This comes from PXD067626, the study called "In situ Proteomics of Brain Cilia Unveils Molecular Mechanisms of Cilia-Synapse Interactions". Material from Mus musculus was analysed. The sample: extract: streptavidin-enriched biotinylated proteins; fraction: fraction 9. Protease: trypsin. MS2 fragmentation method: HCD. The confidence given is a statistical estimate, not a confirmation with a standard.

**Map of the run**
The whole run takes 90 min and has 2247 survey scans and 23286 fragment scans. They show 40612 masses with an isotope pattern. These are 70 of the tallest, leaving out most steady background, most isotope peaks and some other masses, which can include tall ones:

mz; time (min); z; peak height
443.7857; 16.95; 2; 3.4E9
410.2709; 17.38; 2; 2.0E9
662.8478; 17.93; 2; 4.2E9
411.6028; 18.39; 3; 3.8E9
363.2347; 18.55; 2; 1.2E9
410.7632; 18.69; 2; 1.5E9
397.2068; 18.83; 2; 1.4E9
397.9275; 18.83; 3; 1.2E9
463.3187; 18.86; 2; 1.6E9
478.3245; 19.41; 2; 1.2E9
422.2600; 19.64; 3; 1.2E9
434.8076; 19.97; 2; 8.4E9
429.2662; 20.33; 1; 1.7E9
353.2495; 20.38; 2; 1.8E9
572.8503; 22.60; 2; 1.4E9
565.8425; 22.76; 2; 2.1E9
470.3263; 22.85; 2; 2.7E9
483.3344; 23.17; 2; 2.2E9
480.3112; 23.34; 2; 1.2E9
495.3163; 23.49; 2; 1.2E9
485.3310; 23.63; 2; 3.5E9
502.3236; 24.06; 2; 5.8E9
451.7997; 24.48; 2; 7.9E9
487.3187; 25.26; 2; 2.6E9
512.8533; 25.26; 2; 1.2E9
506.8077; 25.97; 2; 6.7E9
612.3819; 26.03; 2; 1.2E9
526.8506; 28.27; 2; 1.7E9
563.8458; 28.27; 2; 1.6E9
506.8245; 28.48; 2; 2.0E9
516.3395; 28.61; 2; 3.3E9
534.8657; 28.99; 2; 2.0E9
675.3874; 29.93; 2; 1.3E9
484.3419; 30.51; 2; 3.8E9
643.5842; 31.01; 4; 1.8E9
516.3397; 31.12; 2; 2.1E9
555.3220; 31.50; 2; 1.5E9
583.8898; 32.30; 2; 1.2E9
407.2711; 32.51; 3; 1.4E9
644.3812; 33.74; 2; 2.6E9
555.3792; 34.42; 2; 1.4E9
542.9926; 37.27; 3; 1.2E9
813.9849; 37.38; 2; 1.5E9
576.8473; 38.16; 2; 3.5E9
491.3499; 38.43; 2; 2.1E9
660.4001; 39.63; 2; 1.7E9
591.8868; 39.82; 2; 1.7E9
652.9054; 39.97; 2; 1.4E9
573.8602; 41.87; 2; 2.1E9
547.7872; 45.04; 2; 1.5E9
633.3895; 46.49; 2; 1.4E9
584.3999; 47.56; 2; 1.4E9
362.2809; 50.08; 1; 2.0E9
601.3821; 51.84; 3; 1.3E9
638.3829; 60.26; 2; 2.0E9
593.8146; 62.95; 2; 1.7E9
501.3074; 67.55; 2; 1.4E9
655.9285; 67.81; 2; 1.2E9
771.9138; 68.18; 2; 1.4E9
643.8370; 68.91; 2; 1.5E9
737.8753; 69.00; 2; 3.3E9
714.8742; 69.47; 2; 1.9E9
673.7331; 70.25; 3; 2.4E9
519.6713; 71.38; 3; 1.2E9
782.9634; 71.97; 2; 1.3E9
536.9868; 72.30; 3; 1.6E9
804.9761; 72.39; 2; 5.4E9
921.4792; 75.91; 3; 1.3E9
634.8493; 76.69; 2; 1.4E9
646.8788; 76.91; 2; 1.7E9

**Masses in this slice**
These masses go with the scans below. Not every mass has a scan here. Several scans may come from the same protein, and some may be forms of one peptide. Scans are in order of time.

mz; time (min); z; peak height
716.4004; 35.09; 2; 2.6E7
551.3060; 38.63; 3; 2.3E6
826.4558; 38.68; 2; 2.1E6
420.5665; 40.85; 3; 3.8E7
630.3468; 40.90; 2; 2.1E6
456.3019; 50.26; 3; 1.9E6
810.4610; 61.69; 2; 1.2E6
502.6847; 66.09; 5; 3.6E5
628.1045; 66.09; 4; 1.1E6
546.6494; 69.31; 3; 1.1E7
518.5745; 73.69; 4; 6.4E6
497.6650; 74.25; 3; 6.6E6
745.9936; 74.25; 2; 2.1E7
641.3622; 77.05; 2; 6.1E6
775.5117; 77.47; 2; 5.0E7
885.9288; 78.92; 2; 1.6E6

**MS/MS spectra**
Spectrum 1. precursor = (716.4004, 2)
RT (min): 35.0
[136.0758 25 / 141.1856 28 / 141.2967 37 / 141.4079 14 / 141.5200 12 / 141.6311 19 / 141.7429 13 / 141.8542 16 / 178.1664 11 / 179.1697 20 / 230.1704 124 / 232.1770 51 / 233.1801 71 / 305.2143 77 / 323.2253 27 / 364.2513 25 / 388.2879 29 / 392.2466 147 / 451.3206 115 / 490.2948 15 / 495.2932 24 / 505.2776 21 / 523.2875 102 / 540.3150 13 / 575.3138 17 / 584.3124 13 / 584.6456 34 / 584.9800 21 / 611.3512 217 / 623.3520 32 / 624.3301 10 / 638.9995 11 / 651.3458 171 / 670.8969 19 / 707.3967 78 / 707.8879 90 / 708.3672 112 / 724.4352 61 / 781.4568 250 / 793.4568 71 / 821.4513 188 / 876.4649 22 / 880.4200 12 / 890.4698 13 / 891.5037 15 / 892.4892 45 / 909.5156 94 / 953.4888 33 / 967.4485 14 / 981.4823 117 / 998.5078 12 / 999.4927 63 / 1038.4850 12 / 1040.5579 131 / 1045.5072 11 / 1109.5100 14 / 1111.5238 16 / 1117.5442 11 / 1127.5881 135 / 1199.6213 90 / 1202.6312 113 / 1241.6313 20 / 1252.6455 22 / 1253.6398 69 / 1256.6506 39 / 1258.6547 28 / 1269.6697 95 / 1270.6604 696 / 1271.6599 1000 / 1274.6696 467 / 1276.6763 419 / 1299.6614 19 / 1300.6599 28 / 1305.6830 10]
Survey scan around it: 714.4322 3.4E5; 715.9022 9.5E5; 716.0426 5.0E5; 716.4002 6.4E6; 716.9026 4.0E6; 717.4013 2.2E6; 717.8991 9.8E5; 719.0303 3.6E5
Peak identities:
y4	781.4568
y2	611.3512
b5	821.4513
b3	651.3458
b1	392.2466
y6	1040.5579
b6	981.4823
y1	451.3206
b4	708.3672
b2	523.2875
y5	909.5156
precursor-17^2	707.8879
precursor-18^2	707.3967
whole tag	305.2143
a5	793.4568
y3	724.4352
y5-17	892.4892
a6	953.4888
a3	623.3520
a1	364.2513
a2	495.2932
b2-18	505.2776
Putative peptide: (tmtpro)-SMQGLC(cam)K(tmtpro) (confidence 0.99)
Source protein: Solute carrier family 25 member 3 (Slc25a3, Q8VEM8)

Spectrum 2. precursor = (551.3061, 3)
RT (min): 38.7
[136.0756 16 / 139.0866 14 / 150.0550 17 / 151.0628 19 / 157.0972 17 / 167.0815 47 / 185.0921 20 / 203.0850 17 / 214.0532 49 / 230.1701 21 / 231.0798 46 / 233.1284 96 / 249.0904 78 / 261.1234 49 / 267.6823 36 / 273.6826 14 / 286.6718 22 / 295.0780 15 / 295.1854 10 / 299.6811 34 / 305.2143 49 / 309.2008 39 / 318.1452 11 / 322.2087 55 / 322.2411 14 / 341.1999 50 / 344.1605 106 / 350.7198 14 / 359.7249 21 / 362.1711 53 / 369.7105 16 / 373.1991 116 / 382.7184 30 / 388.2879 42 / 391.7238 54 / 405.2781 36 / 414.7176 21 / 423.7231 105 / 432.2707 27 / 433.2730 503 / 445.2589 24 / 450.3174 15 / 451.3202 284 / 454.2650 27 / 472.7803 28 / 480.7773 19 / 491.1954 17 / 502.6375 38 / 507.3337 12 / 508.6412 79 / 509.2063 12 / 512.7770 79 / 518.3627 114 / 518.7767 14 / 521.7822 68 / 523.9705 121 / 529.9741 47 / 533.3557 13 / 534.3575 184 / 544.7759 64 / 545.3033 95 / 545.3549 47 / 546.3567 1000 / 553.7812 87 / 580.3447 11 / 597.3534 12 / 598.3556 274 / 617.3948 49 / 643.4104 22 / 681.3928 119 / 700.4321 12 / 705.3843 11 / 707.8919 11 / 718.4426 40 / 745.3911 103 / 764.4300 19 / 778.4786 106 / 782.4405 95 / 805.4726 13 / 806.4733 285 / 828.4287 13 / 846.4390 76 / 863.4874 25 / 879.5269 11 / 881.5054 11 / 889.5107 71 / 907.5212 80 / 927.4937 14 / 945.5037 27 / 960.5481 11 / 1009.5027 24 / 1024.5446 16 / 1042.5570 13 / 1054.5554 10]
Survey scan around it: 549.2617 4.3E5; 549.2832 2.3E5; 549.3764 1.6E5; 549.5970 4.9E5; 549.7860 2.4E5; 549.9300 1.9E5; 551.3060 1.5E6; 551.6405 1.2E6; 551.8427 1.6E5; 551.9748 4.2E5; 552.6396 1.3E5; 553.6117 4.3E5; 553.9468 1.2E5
Peak identities:
b2	546.3567
b1	433.2730
b4	806.4733
y1	451.3202
y2	598.3556
y2-64	534.3575
y3-64	681.3928
y3^2	373.1991
a2	518.3627
a4	778.4786
PYT-18 internal	344.1605
y4^2	423.7231
y3	745.3911
PY-28 internal	233.1284
y4-64	782.4405
precursor-18^3	545.3033
y6^2	553.7812
b5	907.5212
TM(ox) internal	249.0904
y4	846.4390
b5-18	889.5107
y6-64^2	521.7822
y6-18^2	544.7759
y4-64^2	391.7238
PYT internal	362.1711
y3-64^2	341.1999
PY internal	261.1234
whole tag	305.2143
precursor-64^3	529.9741
TM(ox)-18 internal	231.0798
y2-64^2	267.6823
a1	405.2781
y2^2	299.6811
y5-64	945.5037
y5	1009.5027
b3	643.4104
y4-18^2	414.7176
Imm-Y	136.0756
M(ox)M(ox) internal	295.0780
y6-64	1042.5570
y4-18	828.4287
PYTM(ox) internal	509.2063
a5	879.5269
y2-18	580.3447
b6	1054.5554
Putative peptide: (tmtpro)-QIPYTM(ox)M(ox)K(tmtpro) (confidence 0.99)
Source protein: Solute carrier family 25 member 3 (Slc25a3, Q8VEM8)

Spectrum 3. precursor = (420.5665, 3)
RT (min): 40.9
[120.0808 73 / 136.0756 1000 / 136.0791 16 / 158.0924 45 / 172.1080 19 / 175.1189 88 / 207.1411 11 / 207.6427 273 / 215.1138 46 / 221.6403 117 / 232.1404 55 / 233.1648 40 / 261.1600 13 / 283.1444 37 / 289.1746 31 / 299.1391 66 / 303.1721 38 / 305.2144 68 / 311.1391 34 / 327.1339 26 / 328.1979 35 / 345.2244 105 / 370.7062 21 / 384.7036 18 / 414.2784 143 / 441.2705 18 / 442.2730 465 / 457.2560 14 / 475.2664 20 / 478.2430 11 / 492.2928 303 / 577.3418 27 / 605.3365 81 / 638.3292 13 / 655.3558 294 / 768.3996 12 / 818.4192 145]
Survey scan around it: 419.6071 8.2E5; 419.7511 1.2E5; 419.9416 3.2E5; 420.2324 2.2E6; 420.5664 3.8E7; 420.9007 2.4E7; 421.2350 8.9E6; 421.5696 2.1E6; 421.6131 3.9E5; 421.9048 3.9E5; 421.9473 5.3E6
Peak identities:
Imm-Y	136.0756
b1	442.2730
y4	492.2928
y5	655.3558
y6	818.4192
a1	414.2784
b1^2	221.6403
y3	345.2244
y1	175.1189
b2	605.3365
Imm-F	120.0808
whole tag	305.2144
YY-28 internal	299.1391
y2	232.1404
y2-17	215.1138
y1-17	158.0924
FL-28 internal	233.1648
b2^2	303.1721
YF-28 internal	283.1444
y3-17	328.1979
YF internal	311.1391
a2	577.3418
YY internal	327.1339
y4-17	475.2664
b3^2	384.7036
y5-17	638.3292
FL internal	261.1600
b3	768.3996
Putative peptide: (tmtpro)-HYYFLGR (confidence 0.99)
Source protein: Ubiquitin-protein ligase E3C (Ube3c, Q80U95)

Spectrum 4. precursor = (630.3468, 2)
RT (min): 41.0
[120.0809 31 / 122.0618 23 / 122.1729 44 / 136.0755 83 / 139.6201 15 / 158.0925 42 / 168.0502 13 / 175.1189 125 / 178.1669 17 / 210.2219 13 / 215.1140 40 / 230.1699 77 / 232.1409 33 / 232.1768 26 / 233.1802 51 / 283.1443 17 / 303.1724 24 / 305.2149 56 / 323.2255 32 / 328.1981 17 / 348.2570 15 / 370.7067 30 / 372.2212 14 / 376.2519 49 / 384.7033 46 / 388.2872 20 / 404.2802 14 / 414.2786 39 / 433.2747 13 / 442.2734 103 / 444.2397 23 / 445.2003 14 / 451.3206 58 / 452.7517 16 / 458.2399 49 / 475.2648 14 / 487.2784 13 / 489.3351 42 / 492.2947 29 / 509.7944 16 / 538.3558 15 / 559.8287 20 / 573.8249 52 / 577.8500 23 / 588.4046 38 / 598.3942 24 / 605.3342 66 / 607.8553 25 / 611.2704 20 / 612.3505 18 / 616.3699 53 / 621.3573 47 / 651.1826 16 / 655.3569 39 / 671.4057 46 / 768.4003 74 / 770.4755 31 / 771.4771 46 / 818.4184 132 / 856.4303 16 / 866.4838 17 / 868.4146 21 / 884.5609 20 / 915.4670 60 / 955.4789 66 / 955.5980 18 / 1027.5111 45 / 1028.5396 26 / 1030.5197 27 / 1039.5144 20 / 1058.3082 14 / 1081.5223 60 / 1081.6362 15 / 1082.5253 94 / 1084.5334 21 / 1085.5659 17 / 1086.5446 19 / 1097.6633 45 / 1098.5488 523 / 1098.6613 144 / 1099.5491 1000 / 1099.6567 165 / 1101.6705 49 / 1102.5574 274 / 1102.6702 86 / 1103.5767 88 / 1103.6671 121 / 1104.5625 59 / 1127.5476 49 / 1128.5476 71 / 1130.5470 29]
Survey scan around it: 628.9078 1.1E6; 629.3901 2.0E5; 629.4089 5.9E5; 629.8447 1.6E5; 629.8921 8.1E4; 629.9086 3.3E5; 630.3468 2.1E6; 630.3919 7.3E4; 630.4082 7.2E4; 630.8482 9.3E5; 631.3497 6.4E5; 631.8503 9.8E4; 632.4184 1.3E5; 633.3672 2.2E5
The same neutral mass as scan 3, at another charge and at about the same time. The peaks in common include that scan's b1, b2, b3, y1, y2, y4, y5 and y6.
Peak identities:
y6	818.4184
y1	175.1189
b1	442.2734
Imm-Y	136.0755
b3	768.4003
b2	605.3342
b4	915.4670
whole tag	305.2149
b4^2	458.2399
y1-17	158.0925
y2-17	215.1140
y5	655.3569
a1	414.2786
y2	232.1409
Imm-F	120.0809
y4	492.2947
y3-17	328.1981
b6	1085.5659
y4-17	475.2648
Putative peptide: (tmtpro)-HYYFLGR (confidence 0.98)
Source protein: Ubiquitin-protein ligase E3C (Ube3c, Q80U95)

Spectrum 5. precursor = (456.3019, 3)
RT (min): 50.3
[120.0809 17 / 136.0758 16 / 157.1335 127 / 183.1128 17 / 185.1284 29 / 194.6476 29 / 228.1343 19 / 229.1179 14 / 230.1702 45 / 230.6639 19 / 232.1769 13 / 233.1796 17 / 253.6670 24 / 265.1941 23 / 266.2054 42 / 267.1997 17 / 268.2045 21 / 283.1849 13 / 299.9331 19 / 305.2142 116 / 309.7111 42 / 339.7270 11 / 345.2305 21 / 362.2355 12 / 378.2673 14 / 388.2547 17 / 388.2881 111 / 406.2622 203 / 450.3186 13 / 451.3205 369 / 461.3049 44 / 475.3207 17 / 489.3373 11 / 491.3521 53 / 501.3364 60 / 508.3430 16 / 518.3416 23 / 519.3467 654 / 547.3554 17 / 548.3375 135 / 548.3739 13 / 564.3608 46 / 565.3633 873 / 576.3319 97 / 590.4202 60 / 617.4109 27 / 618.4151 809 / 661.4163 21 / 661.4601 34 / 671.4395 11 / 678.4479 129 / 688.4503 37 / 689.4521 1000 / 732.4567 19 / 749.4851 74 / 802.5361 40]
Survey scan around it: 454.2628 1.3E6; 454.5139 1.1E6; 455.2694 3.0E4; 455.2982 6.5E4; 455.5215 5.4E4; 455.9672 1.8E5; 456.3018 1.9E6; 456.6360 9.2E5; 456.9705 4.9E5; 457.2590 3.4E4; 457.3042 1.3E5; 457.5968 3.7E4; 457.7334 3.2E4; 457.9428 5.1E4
Peak identities:
b4	689.4521
y2	565.3633
b3	618.4151
b2	519.3467
y1	451.3205
b1	406.2622
y2-17	548.3375
y3	678.4479
AI-28 internal	157.1335
whole tag	305.2142
y4	749.4851
a3	590.4202
b2-18	501.3364
a2	491.3521
b5	802.5361
a4	661.4601
AI internal	185.1284
y3-17	661.4163
y4-17	732.4567
IN internal	228.1343
y2-18	547.3554
a1	378.2673
y2^2	283.1849
b4-18	671.4395
y3^2	339.7270
Putative peptide: (tmtpro)-TIVAINK(tmtpro) (confidence 0.85)
Source protein: Electron transfer flavoprotein subunit alpha, mitochondrial (Etfa, Q99LC5)

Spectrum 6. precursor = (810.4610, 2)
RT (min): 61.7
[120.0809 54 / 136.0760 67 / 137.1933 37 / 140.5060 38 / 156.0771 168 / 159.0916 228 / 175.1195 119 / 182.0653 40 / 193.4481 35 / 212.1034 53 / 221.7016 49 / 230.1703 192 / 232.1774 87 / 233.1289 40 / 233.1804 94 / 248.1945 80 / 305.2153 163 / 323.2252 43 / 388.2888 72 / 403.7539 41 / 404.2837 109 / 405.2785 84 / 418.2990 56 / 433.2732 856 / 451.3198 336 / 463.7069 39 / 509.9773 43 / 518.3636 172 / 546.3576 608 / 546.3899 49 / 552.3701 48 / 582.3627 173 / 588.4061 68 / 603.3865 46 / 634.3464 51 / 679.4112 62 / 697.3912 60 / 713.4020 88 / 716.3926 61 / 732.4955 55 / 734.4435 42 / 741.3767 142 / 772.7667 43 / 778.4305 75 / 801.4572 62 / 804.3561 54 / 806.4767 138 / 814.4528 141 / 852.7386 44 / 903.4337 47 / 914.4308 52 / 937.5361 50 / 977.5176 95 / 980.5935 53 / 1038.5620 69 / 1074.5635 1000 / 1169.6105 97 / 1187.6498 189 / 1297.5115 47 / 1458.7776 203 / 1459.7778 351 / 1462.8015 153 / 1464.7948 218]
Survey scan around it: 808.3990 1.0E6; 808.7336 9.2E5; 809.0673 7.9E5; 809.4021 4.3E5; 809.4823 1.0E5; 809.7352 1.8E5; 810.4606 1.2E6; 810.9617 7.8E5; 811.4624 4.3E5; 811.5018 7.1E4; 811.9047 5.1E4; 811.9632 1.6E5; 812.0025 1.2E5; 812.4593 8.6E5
Compared with scan 2, the neutral mass is about 31.99 Da lighter. The peaks in common include scan 2's b1, b2, b4 and y1. Shifted by that mass: that scan's y3 to 713.4020, y4 to 814.4528, y5 to 977.5176.
Peak identities:
y6	1074.5635
b1	433.2732
b2	546.3576
y1	451.3198
y7	1187.6498
y2	582.3627
a2	518.3636
whole tag	305.2153
y4	814.4528
b4	806.4767
b7	1169.6105
y5	977.5176
y3	713.4020
a1	405.2785
b6	1038.5620
Imm-Y	136.0760
precursor-18^2	801.4572
Putative peptide: (tmtpro)-QIPYTMMK(tmtpro) (confidence 0.99)
Source protein: Solute carrier family 25 member 3 (Slc25a3, Q8VEM8)

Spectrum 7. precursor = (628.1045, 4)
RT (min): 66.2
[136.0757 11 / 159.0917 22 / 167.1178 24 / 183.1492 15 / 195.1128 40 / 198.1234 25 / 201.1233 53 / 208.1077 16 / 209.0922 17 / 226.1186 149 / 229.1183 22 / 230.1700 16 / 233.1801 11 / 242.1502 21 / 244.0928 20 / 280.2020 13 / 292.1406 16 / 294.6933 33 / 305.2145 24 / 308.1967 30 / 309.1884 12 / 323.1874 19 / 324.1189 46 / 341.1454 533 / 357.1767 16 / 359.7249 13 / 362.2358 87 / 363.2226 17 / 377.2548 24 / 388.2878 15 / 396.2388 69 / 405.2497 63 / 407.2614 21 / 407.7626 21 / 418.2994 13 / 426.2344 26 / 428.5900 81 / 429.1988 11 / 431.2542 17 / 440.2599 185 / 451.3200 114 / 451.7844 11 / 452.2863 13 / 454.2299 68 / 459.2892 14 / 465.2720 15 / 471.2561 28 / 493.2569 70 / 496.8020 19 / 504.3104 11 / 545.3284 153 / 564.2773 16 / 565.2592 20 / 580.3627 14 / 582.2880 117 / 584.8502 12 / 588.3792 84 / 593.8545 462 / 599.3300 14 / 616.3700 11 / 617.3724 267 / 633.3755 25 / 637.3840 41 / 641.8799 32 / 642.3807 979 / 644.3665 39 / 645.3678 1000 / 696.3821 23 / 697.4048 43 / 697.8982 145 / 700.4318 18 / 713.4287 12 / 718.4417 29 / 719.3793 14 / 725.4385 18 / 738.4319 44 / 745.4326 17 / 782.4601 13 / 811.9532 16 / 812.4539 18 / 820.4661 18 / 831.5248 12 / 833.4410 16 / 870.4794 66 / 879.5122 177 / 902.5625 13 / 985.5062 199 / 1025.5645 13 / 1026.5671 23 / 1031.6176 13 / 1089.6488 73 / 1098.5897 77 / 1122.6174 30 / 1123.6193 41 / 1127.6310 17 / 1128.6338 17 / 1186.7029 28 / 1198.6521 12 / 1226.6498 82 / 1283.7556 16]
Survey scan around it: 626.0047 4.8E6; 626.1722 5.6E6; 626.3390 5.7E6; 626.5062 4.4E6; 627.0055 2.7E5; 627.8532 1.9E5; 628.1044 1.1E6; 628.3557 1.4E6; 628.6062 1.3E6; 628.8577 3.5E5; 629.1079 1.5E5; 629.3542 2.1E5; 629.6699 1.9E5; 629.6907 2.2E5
Peak identities:
b3	645.3678
y9^2	642.3807
PQD internal	341.1454
y8^2	593.8545
a3	617.3724
b6	985.5062
y5^2	440.2599
y5	879.5122
y7^2	545.3284
PQ internal	226.1186
y10-17^2	697.8982
PQDLQ internal	582.2880
y1	451.3200
b1	362.2358
y2	588.3792
b8	1226.6498
y9^3	428.5900
b7	1098.5897
y7	1089.6488
y8^3	396.2388
PQDL internal	454.2299
b5	870.4794
PPPL internal	405.2497
DL-28 internal	201.1233
PP internal	195.1128
y2^2	294.6933
PPL internal	308.1967
y8	1186.7029
PQ-28 internal	198.1234
whole tag	305.2145
PP-28 internal	167.1178
DL internal	229.1183
Imm-W	159.0917
LQ internal	242.1502
QD internal	244.0928
y6^2	496.8020
y12-17^2+i	812.4539
y12^2	820.4661
y3	725.4385
y3^2	363.2226
y12-17^2	811.9532
QDL internal	357.1767
PGH internal	292.1406
y9	1283.7556
PPLPGH internal	599.3300
b2	459.2892
y4	782.4601
a8	1198.6521
PGHH internal	429.1988
Putative peptide: (tmtpro)-GPWPQDLQPPPLPGHHK(tmtpro) (confidence 0.99)
Source protein: Spectrin beta chain (Sptb, Q3UGX2)

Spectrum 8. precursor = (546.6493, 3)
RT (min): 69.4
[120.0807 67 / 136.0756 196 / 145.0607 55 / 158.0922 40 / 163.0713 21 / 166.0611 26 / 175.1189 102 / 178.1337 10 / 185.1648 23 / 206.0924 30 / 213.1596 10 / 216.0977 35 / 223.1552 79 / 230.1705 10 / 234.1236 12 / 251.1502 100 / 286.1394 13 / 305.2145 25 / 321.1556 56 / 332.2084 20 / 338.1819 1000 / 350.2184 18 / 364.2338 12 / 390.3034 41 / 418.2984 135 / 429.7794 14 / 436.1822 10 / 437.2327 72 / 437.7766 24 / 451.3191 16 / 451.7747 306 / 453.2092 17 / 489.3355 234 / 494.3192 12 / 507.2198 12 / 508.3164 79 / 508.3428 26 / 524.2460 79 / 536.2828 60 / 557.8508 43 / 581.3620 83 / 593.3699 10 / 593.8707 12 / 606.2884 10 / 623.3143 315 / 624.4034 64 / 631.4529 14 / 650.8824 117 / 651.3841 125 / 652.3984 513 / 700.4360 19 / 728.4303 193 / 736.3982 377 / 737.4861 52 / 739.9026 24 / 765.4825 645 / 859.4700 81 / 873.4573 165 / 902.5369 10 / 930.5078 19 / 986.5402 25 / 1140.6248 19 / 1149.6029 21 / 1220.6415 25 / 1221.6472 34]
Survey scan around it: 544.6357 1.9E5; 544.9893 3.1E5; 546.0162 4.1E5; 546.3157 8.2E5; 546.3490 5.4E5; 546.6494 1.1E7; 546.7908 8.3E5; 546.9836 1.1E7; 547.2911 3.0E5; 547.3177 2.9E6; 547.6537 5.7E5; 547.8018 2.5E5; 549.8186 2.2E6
Peak identities:
y2	338.1819
b4	765.4825
b3	652.3984
y6	736.3982
y5	623.3143
b5^2	451.7747
b2	489.3355
Imm-Y	136.0756
y7	873.4573
b1	418.2984
b9^2+i	651.3841
b9^2	650.8824
y1	175.1189
IH internal	251.1502
b6^2	508.3164
IH-28 internal	223.1552
y4	524.2460
y7^2	437.2327
a3	624.4034
y2-17	321.1556
a4	737.4861
b7^2	557.8508
a1	390.3034
y1-17	158.0922
y10+i	1221.6472
y8	986.5402
whole tag	305.2145
y10	1220.6415
LV-28 internal	185.1648
y9	1149.6029
HLV internal	350.2184
y3	453.2092
VAD internal	286.1394
IHL internal	364.2338
b8^2+i	593.8707
y4-17	507.2198
y5-17	606.2884
b5	902.5369
b8^2	593.3699
y3-17	436.1822
LV internal	213.1596
Putative peptide: (tmtpro)-IAYIHLVADYR (confidence 0.99)
Source protein: Ubiquitin-protein ligase E3C (Ube3c, Q80U95)

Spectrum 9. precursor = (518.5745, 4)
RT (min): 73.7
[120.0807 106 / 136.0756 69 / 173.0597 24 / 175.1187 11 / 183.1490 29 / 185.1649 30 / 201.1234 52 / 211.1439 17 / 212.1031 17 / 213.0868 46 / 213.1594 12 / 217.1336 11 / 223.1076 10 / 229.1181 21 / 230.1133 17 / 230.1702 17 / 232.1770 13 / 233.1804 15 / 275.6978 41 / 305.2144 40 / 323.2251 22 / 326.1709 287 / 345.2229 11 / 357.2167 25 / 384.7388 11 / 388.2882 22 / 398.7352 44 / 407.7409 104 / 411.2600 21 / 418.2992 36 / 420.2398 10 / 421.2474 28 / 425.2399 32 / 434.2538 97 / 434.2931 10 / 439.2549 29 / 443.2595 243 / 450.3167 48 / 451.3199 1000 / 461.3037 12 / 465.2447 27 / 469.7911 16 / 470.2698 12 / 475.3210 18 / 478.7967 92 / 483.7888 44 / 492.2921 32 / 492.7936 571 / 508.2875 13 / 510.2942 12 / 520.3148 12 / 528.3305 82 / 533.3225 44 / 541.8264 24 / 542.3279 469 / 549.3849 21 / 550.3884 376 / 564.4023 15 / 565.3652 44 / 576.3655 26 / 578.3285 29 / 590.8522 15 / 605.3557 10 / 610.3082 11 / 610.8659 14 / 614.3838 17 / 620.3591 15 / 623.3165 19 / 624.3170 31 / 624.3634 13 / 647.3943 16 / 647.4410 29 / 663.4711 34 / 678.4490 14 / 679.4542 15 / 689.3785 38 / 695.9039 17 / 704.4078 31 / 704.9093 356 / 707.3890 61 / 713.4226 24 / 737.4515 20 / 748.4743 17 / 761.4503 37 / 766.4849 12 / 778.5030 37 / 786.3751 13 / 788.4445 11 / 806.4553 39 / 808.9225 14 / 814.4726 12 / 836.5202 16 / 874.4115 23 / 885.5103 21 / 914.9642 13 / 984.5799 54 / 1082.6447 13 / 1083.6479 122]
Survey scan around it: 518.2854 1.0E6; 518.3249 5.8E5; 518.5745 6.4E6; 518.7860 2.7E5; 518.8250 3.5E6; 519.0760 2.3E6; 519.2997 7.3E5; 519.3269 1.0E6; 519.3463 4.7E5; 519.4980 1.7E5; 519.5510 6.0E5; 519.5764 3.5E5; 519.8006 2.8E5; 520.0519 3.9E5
Peak identities:
y1	451.3199
b7^2	492.7936
b8^2	542.3279
y2	550.3884
b11^2	704.9093
PLD internal	326.1709
b6^2	443.2595
b8	1083.6479
b5^2	407.7409
b6-18^2	434.2538
b7	984.5799
LD-28 internal	201.1234
b7-18^2	483.7888
b8-18^2	533.3225
b5-18^2	398.7352
y2^2	275.6978
whole tag	305.2144
b12^2	761.4503
y4	778.5030
y3	663.4711
VPLD internal	425.2399
LV-28 internal	185.1649
PLDL internal	439.2549
PL-28 internal	183.1490
b3	576.3655
b4^2	357.2167
b4	713.4226
LD internal	229.1181
b6	885.5103
b2	475.3210
b11-18^2	695.9039
PL internal	211.1439
b10^2	647.3943
b9^2	590.8522
b5	814.4726
LV internal	213.1594
y1-17	434.2931
Putative peptide: (tmtpro)-GLTHTAVVPLDLVK(tmtpro) (confidence 0.99)
Source protein: Solute carrier family 25 member 3 (Slc25a3, Q8VEM8)

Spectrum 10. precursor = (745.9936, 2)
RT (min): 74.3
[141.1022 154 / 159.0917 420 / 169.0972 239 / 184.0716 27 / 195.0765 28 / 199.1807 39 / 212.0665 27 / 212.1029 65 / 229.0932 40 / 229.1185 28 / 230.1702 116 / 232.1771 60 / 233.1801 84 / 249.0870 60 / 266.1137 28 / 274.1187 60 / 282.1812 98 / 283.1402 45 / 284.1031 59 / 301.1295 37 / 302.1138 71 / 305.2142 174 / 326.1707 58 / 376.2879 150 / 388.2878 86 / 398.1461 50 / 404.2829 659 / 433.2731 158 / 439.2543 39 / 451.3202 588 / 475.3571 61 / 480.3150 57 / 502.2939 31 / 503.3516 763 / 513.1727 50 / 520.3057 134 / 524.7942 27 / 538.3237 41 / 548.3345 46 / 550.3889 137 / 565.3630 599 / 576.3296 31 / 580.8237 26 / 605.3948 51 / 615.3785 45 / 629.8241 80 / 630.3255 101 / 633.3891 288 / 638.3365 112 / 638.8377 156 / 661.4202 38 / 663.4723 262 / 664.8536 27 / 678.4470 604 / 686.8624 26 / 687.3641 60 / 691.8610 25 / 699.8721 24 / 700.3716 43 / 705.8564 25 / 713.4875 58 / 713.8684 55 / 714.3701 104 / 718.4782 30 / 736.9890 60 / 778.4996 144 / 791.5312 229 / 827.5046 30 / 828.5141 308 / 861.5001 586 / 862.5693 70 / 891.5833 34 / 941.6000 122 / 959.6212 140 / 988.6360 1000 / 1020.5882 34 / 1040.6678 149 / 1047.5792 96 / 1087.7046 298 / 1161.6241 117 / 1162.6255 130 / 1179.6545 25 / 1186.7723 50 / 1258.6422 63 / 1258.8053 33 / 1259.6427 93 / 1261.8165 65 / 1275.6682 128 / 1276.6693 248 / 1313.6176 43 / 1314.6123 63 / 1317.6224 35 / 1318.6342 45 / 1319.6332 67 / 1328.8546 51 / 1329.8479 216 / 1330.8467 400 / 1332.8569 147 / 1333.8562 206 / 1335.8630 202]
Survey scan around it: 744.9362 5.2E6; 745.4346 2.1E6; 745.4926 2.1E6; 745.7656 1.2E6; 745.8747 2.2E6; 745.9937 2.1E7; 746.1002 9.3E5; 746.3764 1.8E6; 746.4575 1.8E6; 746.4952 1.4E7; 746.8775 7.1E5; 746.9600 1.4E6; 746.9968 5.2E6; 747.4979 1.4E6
Against scan 9, this peptide measures about 580.30 Da lighter. Shared peaks include that scan's y1, y2, y3 and y4. Moved by the same mass: scan 9's b7 to 404.2829 (b1 here), b8 to 503.3516 (b2 here).
Peak identities:
y6	988.6360
b2	503.3516
b1	404.2829
y1	451.3202
b5	828.5141
y7	1087.7046
y3	663.4723
whole tag	305.2142
a1	376.2879
b7	1040.6678
y4	778.4996
y2	550.3889
b6	941.6000
a2	475.3571
precursor-18^2	736.9890
PLD internal	326.1707
b4	713.4875
PLDLV internal	538.3237
PLDL internal	439.2543
y5	891.5833
Putative peptide: (tmtpro)-VVPLDLVK(tmtpro) (confidence 0.99)
Source protein: Solute carrier family 25 member 3 (Slc25a3, Q8VEM8)

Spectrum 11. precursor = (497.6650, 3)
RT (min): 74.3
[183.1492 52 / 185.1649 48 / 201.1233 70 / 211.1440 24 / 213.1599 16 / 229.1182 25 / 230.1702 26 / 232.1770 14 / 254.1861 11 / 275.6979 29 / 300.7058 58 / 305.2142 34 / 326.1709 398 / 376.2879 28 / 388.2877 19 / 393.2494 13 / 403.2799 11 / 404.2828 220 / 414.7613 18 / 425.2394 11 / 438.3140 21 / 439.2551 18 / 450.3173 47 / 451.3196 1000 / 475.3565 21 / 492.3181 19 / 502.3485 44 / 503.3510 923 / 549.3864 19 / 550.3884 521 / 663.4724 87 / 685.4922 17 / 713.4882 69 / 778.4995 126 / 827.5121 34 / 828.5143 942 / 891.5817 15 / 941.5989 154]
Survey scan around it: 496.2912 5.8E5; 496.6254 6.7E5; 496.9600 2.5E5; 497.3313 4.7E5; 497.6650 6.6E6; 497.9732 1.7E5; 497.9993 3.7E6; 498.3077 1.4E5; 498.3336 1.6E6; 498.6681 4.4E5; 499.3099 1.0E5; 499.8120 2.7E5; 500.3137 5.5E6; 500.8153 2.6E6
The same neutral mass as scan 10, at another charge and at about the same time. The peaks in common include that scan's b4, b5, b6, y1, y2, y3, y4 and y5.
Peak identities:
y1	451.3196
b5	828.5143
b2	503.3510
y2	550.3884
PLD internal	326.1709
b1	404.2828
b6	941.5989
y4	778.4995
y3	663.4724
LD-28 internal	201.1233
b4	713.4882
PL-28 internal	183.1492
LV-28 internal	185.1649
whole tag	305.2142
y2^2	275.6979
a1	376.2879
LD internal	229.1182
PL internal	211.1440
a2	475.3565
PLDL internal	439.2551
a4	685.4922
LV internal	213.1599
y5	891.5817
VPLD internal	425.2394
Putative peptide: (tmtpro)-VVPLDLVK(tmtpro) (confidence 0.99)
Source protein: Solute carrier family 25 member 3 (Slc25a3, Q8VEM8)

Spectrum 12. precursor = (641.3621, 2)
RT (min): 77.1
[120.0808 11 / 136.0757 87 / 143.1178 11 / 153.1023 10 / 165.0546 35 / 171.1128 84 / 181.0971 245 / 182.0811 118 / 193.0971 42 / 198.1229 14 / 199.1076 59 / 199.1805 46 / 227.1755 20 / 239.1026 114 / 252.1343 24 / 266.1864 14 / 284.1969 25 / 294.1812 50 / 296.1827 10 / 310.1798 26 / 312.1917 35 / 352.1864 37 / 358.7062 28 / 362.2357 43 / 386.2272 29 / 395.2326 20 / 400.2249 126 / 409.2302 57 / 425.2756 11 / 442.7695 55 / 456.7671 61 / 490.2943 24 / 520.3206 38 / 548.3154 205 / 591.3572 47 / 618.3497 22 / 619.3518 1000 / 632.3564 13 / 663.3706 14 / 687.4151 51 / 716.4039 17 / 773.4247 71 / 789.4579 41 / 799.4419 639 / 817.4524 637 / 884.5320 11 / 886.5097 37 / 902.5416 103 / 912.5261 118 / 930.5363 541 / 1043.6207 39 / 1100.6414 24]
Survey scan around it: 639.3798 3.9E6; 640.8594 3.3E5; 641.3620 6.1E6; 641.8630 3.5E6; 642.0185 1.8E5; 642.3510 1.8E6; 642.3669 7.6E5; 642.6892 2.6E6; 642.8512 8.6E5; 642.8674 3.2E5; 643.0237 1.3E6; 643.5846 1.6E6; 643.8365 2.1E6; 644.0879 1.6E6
Peak identities:
b3	619.3518
b5-18	799.4419
b5	817.4524
b6	930.5363
PT-18 internal	181.0971
b2	548.3154
y1	182.0811
b6-18	912.5261
y2	239.1026
a6	902.5416
Imm-Y	136.0757
IG internal	171.1128
PT internal	199.1076
PTL-18 internal	294.1812
a3	591.3572
LI-28 internal	199.1805
b1	362.2357
a5	789.4579
b7	1043.6207
a2	520.3206
y3	352.1864
PTL internal	312.1917
LIG internal	284.1969
b8	1100.6414
LI internal	227.1755
b4	716.4039
y6	663.3706
precursor-18^2	632.3564
IG-28 internal	143.1178
PTLI internal	425.2756
Putative peptide: (tmtpro)-GWAPTLIGY (confidence 0.99)
Source protein: Solute carrier family 25 member 3 (Slc25a3, Q8VEM8)

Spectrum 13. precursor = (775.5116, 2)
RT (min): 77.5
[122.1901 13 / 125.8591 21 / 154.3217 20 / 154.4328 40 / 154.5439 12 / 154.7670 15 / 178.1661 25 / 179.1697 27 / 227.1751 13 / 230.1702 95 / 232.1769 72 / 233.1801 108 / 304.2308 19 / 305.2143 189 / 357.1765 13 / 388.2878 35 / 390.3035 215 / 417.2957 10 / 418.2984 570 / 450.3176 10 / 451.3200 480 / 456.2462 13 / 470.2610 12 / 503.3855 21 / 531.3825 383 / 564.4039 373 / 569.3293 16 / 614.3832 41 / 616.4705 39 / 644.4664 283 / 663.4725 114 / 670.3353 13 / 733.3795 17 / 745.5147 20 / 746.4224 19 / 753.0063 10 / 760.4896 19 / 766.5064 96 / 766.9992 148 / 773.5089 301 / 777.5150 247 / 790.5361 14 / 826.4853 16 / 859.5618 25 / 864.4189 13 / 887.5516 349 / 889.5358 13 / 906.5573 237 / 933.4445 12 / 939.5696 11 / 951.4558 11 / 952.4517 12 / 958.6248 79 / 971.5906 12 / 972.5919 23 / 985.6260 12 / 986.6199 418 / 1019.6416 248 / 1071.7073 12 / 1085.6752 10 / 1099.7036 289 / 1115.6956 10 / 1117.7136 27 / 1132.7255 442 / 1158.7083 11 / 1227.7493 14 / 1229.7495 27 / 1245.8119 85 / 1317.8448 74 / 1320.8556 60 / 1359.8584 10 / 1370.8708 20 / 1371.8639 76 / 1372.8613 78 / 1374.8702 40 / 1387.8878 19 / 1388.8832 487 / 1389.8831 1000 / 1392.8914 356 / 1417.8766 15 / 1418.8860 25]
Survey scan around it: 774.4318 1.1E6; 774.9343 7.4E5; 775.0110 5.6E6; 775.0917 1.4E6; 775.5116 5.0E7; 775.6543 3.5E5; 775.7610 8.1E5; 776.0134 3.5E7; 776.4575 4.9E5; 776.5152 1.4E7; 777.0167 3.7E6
Peak identities:
b1	418.2984
y1	451.3200
y7	1132.7255
b6	986.6199
b2	531.3825
y2	564.4039
b5	887.5516
b4	773.5089
b7	1099.7036
b3	644.4664
y6	1019.6416
y4	777.5150
y5	906.5573
a1	390.3035
whole tag	305.2143
precursor-17^2	766.9992
y3	663.4725
precursor-18^2	766.5064
a6	958.6248
a3	616.4705
a5	859.5618
a2	503.3855
a4	745.5147
y4-17	760.4896
LL internal	227.1751
y5-17	889.5358
LEN internal	357.1765
LENV internal	456.2462
LLEN internal	470.2610
a7	1071.7073
y7-17	1115.6956
Putative peptide: (tmtpro)-ILLENVLK(tmtpro) (confidence 0.99)
Source protein: Ubiquitin-protein ligase E3C (Ube3c, Q80U95)

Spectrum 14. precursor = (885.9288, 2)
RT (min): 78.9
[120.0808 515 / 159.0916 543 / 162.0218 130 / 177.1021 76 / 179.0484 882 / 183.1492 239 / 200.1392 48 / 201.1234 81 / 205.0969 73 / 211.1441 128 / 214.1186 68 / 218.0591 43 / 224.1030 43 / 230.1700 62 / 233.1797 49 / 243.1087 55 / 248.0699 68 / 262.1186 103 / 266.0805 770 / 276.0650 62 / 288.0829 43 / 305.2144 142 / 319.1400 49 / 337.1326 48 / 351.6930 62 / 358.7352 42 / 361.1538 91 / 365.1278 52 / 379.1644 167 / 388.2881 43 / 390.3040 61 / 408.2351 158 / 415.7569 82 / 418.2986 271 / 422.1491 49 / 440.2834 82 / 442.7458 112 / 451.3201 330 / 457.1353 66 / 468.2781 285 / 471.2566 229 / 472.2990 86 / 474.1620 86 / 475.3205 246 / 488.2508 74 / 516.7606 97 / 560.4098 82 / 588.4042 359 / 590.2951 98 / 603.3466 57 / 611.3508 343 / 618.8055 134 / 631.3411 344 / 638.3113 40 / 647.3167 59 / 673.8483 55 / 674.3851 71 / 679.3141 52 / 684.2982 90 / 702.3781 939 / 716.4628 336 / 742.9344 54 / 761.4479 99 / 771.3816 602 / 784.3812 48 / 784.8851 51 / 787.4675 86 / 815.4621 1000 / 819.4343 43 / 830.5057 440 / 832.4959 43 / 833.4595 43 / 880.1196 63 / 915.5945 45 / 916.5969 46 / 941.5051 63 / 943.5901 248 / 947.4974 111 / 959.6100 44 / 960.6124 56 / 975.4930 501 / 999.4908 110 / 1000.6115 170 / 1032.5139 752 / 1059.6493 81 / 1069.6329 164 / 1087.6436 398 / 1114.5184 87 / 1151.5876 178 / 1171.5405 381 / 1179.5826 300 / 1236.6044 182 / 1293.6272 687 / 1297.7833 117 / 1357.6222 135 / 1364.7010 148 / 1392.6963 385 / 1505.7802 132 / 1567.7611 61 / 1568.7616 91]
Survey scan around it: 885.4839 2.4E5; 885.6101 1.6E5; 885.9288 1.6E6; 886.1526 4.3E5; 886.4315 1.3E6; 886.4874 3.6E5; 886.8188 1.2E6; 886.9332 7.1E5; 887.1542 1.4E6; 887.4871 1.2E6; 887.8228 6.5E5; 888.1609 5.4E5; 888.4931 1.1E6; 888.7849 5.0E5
Peak identities:
b4	815.4621
b3	702.3781
y1	179.0484
y2	266.0805
b6	1032.5139
b9	1293.6272
Imm-F	120.0808
b5	975.4930
b10	1392.6963
b2	631.3411
b7	1179.5826
b1	468.2781
b8	1236.6044
a7	1151.5876
y3	379.1644
a10	1364.7010
whole tag	305.2144
b11	1505.7802
a5	947.4974
GFG internal	262.1186
y3-18	361.1538
a4	787.4675
a1	440.2834
LS internal	201.1234
GF-28 internal	177.1021
GF internal	205.0969
a3	674.3851
y2-18	248.0699
GGV internal	214.1186
a2	603.3466
C(cam)GF internal	365.1278
C(cam)GFG internal	422.1491
GFGG internal	319.1400
C(cam)G internal	218.0591
Putative peptide: (tmtpro)-YYALC(cam)GFGGVLSC(cam) (confidence 0.99)
Source protein: Solute carrier family 25 member 3 (Slc25a3, Q8VEM8)

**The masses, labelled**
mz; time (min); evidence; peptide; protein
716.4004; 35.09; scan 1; (tmtpro)-SMQGLC(cam)K(tmtpro); Slc25a3
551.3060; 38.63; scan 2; (tmtpro)-QIPYTM(ox)M(ox)K(tmtpro); Slc25a3
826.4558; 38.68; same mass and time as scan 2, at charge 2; (tmtpro)-QIPYTM(ox)M(ox)K(tmtpro); Slc25a3
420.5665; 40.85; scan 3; (tmtpro)-HYYFLGR; Ube3c
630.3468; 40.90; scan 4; (tmtpro)-HYYFLGR; Ube3c
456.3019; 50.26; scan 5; (tmtpro)-TIVAINK(tmtpro); Etfa
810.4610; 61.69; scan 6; (tmtpro)-QIPYTMMK(tmtpro); Slc25a3
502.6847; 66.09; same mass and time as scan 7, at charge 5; (tmtpro)-GPWPQDLQPPPLPGHHK(tmtpro); Sptb
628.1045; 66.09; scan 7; (tmtpro)-GPWPQDLQPPPLPGHHK(tmtpro); Sptb
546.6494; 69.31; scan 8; (tmtpro)-IAYIHLVADYR; Ube3c
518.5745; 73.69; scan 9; (tmtpro)-GLTHTAVVPLDLVK(tmtpro); Slc25a3
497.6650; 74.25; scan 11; (tmtpro)-VVPLDLVK(tmtpro); Slc25a3
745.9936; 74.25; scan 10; (tmtpro)-VVPLDLVK(tmtpro); Slc25a3
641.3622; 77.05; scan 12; (tmtpro)-GWAPTLIGY; Slc25a3
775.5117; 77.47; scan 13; (tmtpro)-ILLENVLK(tmtpro); Ube3c
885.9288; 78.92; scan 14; (tmtpro)-YYALC(cam)GFGGVLSC(cam); Slc25a3

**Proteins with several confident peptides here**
- Scans 1, 2, 6, 9, 10, 11, 12 and 14: 6 peptides of Solute carrier family 25 member 3 (Slc25a3, Q8VEM8). These scans cover residues 59-85, 117-132 and 222-229 of its 357 residues.
- Scans 3, 4, 8 and 13: 3 peptides of Ubiquitin-protein ligase E3C (Ube3c, Q80U95). These scans cover residues 236-243, 817-823 and 917-927 of its 1083 residues.